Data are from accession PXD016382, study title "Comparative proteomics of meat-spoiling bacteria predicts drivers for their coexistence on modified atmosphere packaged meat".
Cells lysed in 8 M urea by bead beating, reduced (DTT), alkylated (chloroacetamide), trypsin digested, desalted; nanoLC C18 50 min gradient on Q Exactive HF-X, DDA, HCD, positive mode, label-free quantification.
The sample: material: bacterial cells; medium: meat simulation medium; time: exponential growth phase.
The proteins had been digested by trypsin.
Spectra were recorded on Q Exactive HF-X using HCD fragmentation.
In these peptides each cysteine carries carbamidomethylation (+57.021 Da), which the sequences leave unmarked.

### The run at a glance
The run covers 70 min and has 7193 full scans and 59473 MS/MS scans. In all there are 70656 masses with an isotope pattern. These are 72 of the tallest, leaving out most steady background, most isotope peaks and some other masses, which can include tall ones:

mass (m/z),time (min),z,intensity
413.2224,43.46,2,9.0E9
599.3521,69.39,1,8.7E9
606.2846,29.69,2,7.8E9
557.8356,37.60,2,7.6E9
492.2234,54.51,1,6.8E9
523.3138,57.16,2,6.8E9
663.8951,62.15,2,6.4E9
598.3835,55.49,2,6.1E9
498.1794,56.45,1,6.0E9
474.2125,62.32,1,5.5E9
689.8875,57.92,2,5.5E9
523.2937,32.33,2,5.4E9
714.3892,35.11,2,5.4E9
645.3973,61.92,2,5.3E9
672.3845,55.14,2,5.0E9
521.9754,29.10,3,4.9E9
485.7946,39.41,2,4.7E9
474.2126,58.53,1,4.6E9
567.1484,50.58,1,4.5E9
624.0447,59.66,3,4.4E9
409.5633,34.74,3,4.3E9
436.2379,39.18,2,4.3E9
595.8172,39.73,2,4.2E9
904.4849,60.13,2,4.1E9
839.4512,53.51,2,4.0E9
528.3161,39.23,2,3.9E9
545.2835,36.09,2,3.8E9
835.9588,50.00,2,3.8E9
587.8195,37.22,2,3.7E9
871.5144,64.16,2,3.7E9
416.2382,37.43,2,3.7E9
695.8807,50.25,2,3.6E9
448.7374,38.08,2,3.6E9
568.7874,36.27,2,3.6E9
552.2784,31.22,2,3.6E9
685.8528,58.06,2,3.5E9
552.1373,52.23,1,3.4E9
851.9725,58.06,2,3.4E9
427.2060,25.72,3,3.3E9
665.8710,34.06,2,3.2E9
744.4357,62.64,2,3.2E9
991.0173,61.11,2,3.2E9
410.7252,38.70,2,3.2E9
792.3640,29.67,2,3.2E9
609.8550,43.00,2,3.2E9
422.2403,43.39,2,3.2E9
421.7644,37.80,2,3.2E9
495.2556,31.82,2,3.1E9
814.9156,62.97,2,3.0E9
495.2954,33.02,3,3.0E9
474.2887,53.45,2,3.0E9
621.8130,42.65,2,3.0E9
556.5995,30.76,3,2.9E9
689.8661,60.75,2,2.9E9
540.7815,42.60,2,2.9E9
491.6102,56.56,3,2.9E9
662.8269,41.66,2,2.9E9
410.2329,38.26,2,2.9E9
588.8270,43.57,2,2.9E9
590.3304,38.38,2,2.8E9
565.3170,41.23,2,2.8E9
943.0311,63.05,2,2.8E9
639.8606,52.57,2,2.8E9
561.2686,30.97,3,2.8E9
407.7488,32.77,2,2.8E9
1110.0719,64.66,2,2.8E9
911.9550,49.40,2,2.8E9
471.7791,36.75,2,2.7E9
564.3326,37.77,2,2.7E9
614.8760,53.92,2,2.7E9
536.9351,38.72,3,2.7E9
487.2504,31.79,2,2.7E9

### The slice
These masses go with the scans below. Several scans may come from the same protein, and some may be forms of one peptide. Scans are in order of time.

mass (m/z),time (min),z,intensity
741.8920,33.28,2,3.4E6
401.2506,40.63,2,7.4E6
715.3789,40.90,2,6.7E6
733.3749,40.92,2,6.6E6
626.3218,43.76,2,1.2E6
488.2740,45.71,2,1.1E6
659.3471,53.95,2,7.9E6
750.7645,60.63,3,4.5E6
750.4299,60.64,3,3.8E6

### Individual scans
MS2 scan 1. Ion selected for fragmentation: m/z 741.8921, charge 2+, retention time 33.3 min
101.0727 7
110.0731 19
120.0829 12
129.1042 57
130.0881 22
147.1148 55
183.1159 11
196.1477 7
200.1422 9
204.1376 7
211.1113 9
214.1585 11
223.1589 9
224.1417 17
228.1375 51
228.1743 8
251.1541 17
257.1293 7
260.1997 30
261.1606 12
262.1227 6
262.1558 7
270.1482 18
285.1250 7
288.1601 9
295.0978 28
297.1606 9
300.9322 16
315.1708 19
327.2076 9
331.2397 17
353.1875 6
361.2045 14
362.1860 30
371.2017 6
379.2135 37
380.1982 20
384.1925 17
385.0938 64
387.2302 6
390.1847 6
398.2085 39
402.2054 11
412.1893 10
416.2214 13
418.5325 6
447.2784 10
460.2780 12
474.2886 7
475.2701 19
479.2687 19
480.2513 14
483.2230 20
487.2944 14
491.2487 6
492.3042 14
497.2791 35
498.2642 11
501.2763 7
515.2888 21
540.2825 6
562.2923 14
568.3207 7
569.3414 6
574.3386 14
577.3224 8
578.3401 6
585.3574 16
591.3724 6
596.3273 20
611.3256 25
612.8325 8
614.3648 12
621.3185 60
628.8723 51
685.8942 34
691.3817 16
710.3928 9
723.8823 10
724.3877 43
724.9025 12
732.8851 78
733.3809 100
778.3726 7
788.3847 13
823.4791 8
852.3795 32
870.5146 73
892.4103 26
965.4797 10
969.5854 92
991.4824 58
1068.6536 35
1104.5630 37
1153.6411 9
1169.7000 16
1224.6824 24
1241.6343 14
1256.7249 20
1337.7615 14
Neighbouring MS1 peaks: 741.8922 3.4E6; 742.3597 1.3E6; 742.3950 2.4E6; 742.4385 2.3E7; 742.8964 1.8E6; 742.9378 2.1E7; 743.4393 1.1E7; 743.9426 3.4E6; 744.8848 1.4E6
What it could be:
- QLHIVNTDAETGGK 0.99
Labelled peaks: 101.0727 a1, 110.0731 immonium H, 129.1042 y1-H2O, 130.0881 y1-NH3, 147.1148 y1, 204.1376 y2, 214.1585 a2, 224.1417 b2-H2O, 261.1606 y3, 327.2076 int IVN, 361.2045 b3-H2O, 362.1860 b3-NH3, 379.2135 b3, 474.2886 b4-H2O, 475.2701 b4-NH3, 491.2487 y5, 492.3042 b4, 562.2923 y6, 574.3386 b5-NH3, 591.3724 b5, 621.3185 y12^2, 732.8851 precursor-H2O^2, 733.3809 precursor-NH3^2, 778.3726 y8, 892.4103 y9, 991.4824 y10, 1104.5630 y11, 1241.6343 y12
Probably co-isolated: LNSTVVKPANEAIK/2 at m/z 742.44, with 228.1375 b2, 260.1997 y2, 315.1708 b3, 331.2397 y3, 416.2214 b4, 515.2888 b5, 870.5146 y8, 969.5854 y9, 1068.6536 y10, 1153.6411 b11, 1169.7000 y11, 1224.6824 b12, 1337.7615 b13

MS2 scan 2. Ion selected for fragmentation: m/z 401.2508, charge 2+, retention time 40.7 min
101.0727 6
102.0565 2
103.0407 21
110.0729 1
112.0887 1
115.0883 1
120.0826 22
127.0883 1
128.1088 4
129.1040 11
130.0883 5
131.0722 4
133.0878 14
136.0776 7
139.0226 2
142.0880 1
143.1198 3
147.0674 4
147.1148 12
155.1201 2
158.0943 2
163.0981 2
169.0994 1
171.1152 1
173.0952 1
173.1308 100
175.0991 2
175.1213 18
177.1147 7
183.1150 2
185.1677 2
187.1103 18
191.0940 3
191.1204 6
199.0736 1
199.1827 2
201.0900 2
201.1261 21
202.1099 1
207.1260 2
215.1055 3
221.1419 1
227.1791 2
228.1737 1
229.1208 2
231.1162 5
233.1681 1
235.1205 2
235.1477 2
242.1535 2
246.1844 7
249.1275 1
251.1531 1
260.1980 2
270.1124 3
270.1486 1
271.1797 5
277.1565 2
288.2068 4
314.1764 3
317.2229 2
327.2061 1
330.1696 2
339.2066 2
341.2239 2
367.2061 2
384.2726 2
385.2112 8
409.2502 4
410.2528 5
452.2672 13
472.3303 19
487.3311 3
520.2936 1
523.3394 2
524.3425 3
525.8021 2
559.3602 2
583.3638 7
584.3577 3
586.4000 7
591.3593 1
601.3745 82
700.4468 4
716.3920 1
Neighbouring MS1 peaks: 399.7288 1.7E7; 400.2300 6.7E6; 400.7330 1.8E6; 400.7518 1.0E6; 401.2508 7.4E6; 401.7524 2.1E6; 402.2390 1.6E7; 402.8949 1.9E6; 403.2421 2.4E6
What it could be:
- TVEALLR 0.98
Labelled peaks: 102.0565 immonium E, 112.0887 immonium R-NH3, 158.0943 y1-NH3, 173.0952 int EA-CO, 173.1308 a2, 175.1213 y1, 183.1150 b2-H2O, 199.1827 int LL-CO, 201.0900 int EA, 201.1261 b2, 227.1791 int LL, 229.1208 int VE, 271.1797 y2-NH3, 288.2068 y2, 314.1764 int EAL, 330.1696 b3, 472.3303 y4, 583.3638 y5-H2O, 601.3745 y5, 700.4468 y6

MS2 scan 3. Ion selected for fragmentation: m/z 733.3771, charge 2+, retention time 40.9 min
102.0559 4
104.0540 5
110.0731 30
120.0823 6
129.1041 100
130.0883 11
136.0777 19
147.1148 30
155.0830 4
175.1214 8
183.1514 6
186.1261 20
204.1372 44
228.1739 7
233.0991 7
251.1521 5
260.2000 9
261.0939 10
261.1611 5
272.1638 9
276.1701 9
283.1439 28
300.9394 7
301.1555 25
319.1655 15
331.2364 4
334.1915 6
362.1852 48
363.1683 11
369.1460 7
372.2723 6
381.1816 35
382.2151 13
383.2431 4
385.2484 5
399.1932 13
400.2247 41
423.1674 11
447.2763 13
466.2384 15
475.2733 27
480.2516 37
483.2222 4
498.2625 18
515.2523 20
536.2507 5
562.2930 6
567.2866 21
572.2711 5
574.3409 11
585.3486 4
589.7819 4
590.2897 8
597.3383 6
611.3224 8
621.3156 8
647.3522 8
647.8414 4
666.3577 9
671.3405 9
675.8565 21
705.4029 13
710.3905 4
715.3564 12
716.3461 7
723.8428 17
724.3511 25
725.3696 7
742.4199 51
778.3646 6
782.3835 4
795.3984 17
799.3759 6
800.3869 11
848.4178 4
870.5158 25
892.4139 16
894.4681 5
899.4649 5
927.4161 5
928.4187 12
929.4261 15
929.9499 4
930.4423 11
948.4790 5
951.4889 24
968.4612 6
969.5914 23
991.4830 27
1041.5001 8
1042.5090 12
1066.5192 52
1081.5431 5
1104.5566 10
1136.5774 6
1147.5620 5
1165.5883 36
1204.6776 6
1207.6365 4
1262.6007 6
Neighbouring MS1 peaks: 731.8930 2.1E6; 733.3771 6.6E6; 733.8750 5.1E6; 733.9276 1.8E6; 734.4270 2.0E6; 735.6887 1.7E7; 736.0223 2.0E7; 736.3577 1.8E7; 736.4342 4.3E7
Compared with scan 1, this peptide measures about 17.03 Da lighter. Recurring here: that scan's y2, y3, y6, y8, y9, y10, y11 and y12^2. Shifted by that mass: that scan's b3 to 362.1852, b4 to 475.2733, b5 to 574.3409.
What it could be:
- [Gln->pyro-Glu]-QLHIVNTDAETGGK 0.99
Labelled peaks: 102.0559 immonium E, 110.0731 immonium H, 129.1041 y1-H2O, 130.0883 y1-NH3, 147.1148 y1, 186.1261 y2-H2O, 204.1372 y2, 261.1611 y3, 334.1915 a3, 362.1852 b3, 447.2763 a4, 475.2733 b4, 562.2930 y6, 574.3409 b5, 621.3156 y12^2, 778.3646 y8, 892.4139 y9, 991.4830 y10, 1104.5566 y11, 1262.6007 b12

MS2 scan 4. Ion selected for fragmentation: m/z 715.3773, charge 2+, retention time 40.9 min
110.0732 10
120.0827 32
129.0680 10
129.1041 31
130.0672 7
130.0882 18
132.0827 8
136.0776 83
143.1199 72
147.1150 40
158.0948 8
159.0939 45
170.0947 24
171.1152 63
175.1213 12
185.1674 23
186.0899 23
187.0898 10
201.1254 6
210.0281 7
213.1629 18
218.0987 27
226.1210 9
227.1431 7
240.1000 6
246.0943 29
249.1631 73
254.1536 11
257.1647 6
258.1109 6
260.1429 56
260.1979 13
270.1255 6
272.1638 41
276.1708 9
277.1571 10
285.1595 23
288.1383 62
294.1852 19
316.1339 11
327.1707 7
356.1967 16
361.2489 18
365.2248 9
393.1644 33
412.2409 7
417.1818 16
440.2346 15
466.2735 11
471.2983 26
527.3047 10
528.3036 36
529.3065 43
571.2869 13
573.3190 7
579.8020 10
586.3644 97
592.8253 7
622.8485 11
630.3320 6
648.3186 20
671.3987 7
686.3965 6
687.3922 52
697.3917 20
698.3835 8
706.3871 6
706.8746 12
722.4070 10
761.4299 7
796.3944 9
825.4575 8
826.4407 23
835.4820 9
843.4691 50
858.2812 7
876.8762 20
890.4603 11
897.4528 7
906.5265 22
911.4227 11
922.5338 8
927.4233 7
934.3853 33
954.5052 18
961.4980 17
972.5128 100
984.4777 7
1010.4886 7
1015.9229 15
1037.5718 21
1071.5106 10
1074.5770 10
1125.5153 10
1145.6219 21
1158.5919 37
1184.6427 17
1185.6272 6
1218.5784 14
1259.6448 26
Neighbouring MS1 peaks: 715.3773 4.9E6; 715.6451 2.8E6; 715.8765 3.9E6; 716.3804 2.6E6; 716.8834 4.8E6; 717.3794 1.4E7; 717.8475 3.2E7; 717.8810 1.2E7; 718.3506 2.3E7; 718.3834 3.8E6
What it could be:
- AVTWEQEPQTLK 0.99
Labelled peaks: 129.1041 y1-H2O, 130.0882 y1-NH3, 143.1199 a2, 147.1150 y1, 159.0939 immonium W, 171.1152 b2, 254.1536 b3-H2O, 260.1979 y2, 272.1638 b3, 327.1707 int PQT, 361.2489 y3, 417.1818 int TWE, 440.2346 b4-H2O, 471.2983 y4-H2O, 571.2869 y9-NH3^2, 579.8020 y9^2, 586.3644 y5, 630.3320 y10^2, 697.3917 y6-H2O, 698.3835 y6-NH3, 825.4575 y7-H2O, 826.4407 y7-NH3, 843.4691 y7, 954.5052 y8-H2O, 972.5128 y8, 1158.5919 y9, 1259.6448 y10
Probably co-isolated: NMFMAINHPVQK/2 at m/z 715.37, with 246.0943 b2, 393.1644 b3, 722.4070 y6, 906.5265 y8, 1037.5718 y9, 1184.6427 y10

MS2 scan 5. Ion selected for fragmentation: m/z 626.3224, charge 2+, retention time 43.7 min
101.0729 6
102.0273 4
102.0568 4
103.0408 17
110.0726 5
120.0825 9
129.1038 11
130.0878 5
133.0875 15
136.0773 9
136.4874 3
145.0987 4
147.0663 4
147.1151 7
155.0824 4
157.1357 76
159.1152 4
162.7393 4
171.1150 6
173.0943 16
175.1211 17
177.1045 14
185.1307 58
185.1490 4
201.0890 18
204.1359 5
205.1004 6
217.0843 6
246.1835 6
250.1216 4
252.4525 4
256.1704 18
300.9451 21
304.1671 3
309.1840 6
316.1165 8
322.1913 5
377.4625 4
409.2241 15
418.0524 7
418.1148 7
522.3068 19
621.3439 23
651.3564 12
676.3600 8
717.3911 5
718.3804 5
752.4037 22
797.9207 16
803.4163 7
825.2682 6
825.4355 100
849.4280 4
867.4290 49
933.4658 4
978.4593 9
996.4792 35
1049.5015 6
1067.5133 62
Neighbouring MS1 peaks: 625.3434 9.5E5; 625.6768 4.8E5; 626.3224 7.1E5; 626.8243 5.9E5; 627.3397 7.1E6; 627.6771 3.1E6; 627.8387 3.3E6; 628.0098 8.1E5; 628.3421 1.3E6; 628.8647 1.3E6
What it could be:
- ALAEDTEISFR 0.99
Labelled peaks: 102.0568 immonium E, 120.0825 immonium F, 157.1357 a2, 173.0943 int AE-CO, 175.1211 y1, 185.1307 b2, 201.0890 int AE, 217.0843 int DT, 256.1704 b3, 316.1165 int AED, 322.1913 y2, 409.2241 y3, 522.3068 y4, 651.3564 y5, 752.4037 y6, 849.4280 y7-H2O, 867.4290 y7, 978.4593 y8-H2O, 996.4792 y8, 1049.5015 y9-H2O, 1067.5133 y9

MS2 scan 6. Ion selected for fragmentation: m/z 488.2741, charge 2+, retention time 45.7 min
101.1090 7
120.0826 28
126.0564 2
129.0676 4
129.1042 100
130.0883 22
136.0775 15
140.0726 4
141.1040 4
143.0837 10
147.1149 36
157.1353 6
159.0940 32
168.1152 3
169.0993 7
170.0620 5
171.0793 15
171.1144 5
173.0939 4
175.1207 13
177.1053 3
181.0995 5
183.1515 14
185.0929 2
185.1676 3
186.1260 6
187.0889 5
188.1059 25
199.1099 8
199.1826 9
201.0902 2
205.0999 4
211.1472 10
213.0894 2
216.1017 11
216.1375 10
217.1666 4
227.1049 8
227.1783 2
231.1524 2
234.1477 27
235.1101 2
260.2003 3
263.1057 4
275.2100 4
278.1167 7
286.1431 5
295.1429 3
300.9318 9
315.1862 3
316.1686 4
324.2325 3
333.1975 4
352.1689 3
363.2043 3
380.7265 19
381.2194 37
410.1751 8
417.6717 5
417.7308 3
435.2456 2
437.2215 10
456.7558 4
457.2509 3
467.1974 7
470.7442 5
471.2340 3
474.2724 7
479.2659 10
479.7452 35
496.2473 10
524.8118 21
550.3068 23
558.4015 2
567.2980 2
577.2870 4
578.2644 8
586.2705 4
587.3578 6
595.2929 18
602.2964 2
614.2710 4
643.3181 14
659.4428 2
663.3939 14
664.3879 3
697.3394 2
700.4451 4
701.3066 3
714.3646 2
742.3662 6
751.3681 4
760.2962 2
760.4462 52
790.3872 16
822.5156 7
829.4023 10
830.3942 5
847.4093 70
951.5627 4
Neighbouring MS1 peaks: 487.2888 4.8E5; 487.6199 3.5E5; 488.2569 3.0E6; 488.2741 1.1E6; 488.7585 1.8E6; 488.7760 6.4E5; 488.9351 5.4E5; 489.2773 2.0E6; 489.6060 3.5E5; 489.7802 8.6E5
What it could be:
- NTPLLFDR 0.70
Labelled peaks: 120.0826 immonium F, 175.1207 y1, 188.1059 a2, 216.1017 b2, 295.1429 b3-H2O, 324.2325 int PLL, 380.7265 y6^2, 437.2215 y3, 479.2659 precursor-H2O^2, 550.3068 y4, 663.3939 y5, 760.4462 y6
Probably co-isolated: KGFFDFSK/2 at m/z 488.26, with 147.1149 y1, 186.1260 b2, 234.1477 y2, 333.1975 b3, 381.2194 y3, 496.2473 y4, 595.2929 b5, 643.3181 y5, 742.3662 b6, 790.3872 y6, 829.4023 b7, 847.4093 y7

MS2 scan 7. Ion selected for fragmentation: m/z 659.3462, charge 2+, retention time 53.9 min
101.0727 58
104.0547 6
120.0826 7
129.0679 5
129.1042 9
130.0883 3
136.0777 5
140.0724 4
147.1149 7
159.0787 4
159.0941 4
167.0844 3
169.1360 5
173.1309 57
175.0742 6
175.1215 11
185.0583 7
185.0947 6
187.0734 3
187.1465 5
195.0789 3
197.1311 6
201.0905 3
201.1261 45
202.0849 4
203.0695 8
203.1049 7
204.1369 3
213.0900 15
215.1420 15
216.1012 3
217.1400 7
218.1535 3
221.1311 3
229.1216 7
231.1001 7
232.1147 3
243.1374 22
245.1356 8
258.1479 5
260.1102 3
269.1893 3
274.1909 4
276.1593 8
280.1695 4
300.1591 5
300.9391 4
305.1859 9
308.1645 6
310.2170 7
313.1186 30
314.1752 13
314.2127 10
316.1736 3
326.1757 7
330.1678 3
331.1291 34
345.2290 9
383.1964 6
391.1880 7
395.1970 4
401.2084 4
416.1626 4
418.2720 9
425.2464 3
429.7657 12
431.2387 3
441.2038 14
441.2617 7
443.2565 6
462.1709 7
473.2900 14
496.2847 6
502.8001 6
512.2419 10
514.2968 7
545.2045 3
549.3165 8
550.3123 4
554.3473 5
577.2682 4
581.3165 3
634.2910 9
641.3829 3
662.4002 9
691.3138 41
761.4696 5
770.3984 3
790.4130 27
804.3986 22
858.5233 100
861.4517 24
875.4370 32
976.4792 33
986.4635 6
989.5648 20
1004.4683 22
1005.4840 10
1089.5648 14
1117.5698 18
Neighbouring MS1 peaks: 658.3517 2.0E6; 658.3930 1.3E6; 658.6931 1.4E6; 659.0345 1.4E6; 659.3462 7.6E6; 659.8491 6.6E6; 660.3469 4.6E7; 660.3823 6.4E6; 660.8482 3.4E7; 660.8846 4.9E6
What it could be:
- SIIEAIGGWDEK 0.99
Labelled peaks: 129.1042 y1-H2O, 130.0883 y1-NH3, 147.1149 y1, 159.0941 immonium W, 173.1309 a2, 201.1261 b2, 258.1479 y2-H2O, 276.1593 y2, 314.1752 int IEA, 314.2127 b3, 391.1880 y3, 416.1626 int GGWD, 425.2464 b4-H2O, 443.2565 b4, 496.2847 b5-H2O, 514.2968 b5, 577.2682 y4, 634.2910 y5, 691.3138 y6, 804.3986 y7, 875.4370 y8, 986.4635 y9-H2O, 1117.5698 y10
Probably co-isolated: ETLDAMWQAVR/2 at m/z 660.34, with 175.1215 y1, 231.1001 b2, 274.1909 y2, 345.2290 y3, 473.2900 y4, 790.4130 y6, 861.4517 y7, 976.4792 y8, 1089.5648 y9

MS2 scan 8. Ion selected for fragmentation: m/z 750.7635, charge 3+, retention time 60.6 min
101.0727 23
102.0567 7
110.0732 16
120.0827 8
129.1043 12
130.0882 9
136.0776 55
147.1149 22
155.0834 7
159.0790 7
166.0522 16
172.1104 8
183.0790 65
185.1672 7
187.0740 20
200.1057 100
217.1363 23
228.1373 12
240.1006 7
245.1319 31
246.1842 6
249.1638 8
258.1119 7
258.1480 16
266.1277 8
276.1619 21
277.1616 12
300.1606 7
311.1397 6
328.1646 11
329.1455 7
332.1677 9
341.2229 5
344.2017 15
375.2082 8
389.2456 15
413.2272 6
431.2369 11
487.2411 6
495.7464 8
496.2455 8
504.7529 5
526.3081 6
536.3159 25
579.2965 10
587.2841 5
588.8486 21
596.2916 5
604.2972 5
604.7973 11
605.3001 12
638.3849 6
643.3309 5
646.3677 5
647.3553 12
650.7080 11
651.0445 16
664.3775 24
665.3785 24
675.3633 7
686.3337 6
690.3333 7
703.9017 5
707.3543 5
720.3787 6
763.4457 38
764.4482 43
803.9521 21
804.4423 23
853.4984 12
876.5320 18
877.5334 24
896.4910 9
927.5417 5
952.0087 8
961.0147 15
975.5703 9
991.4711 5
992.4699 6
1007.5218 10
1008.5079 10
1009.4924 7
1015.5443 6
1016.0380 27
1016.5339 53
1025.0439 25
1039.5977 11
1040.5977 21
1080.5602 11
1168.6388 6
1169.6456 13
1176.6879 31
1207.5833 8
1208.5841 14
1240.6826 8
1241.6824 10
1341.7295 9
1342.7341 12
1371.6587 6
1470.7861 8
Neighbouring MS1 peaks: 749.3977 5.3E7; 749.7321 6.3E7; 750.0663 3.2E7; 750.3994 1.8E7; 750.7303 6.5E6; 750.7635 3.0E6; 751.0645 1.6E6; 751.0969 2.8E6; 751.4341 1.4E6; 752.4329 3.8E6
What it could be:
- GEIPFVSIMVPAHNEGIVIVK isolated at M+1 0.90
Labelled peaks: 102.0567 immonium E, 110.0732 immonium H, 120.0827 immonium F, 129.1043 y1-H2O, 130.0882 y1-NH3, 147.1149 y1, 159.0790 a2, 187.0740 b2, 246.1842 y2, 300.1606 b3, 588.8486 y11^2, 638.3849 y12^2, 650.7080 y18^3, 651.0445 y18^3 isotope, 703.9017 y13^2, 853.4984 y16^2, 975.5703 y18^2, 1176.6879 y11, 1241.6824 b12

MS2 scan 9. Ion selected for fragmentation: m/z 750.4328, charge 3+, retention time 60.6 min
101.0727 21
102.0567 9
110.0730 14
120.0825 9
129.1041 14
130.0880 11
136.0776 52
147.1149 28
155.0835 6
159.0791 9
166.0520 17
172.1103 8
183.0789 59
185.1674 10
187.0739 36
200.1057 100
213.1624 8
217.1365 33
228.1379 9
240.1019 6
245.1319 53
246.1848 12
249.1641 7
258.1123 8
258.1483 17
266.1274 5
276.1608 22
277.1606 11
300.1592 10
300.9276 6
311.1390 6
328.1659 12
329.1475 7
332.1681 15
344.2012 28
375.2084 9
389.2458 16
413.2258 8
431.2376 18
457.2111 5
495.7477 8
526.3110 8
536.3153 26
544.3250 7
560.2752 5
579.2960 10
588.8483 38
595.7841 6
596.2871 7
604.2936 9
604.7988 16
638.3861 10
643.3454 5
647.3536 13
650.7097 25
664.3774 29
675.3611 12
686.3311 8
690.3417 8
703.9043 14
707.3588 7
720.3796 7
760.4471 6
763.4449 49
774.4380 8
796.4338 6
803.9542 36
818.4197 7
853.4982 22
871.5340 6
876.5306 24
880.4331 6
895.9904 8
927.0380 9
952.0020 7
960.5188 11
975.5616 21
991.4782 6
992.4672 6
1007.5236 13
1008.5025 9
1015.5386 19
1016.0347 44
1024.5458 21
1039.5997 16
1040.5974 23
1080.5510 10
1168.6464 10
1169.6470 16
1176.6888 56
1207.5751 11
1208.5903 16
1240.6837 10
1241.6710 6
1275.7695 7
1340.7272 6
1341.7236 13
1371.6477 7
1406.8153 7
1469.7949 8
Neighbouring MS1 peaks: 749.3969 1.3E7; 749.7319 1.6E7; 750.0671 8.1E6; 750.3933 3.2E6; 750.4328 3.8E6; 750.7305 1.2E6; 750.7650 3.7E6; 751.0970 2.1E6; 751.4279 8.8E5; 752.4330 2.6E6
What it could be:
- GEIPFVSIMVPAHNEGIVIVK 0.90
Labelled peaks: 102.0567 immonium E, 110.0730 immonium H, 120.0825 immonium F, 129.1041 y1-H2O, 130.0880 y1-NH3, 147.1149 y1, 159.0791 a2, 187.0739 b2, 246.1848 y2, 300.1592 b3, 332.1681 int SIM, 344.2012 int PFV, 431.2376 int PFVS, 588.8483 y11^2, 638.3861 y12^2, 650.7097 y18^3, 675.3611 int PFVSIM, 703.9043 y13^2, 760.4471 y14^2, 853.4982 y16^2, 871.5340 y8, 927.0380 y17^2, 975.5616 y18^2, 1176.6888 y11, 1241.6710 b12, 1275.7695 y12

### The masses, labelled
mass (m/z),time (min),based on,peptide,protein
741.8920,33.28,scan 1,QLHIVNTDAETGGK,Glycosyl transferase family 2 (A0A7Z8CZJ1)
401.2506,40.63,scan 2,TVEALLR,a variant or close relative of Glycosyl transferase family 2 (A0A7Z8CZJ1)
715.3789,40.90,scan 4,AVTWEQEPQTLK,Glycosyl transferase family 2 (A0A7Z8CZJ1)
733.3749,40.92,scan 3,[Gln->pyro-Glu]-QLHIVNTDAETGGK,Glycosyl transferase family 2 (A0A7Z8CZJ1)
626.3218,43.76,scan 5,ALAEDTEISFR,Glycosyl transferase family 2 (A0A7Z8CZJ1)
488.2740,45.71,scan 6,NTPLLFDR (uncertain),"Glycosyl transferase family 2 (A0A7Z8CZJ1), if the peptide is right"
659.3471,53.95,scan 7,SIIEAIGGWDEK,Glycosyl transferase family 2 (A0A7Z8CZJ1)
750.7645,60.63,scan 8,GEIPFVSIMVPAHNEGIVIVK isolated at M+1,Glycosyl transferase family 2 (A0A7Z8CZJ1)
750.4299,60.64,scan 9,GEIPFVSIMVPAHNEGIVIVK,Glycosyl transferase family 2 (A0A7Z8CZJ1)

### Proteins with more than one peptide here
- Scans 1, 2, 3, 4, 5, 7, 8 and 9: 6 peptides of Glycosyl transferase family 2 (CKN69_04580, A0A7Z8CZJ1) or of its close relatives. Scan 6 may belong here too.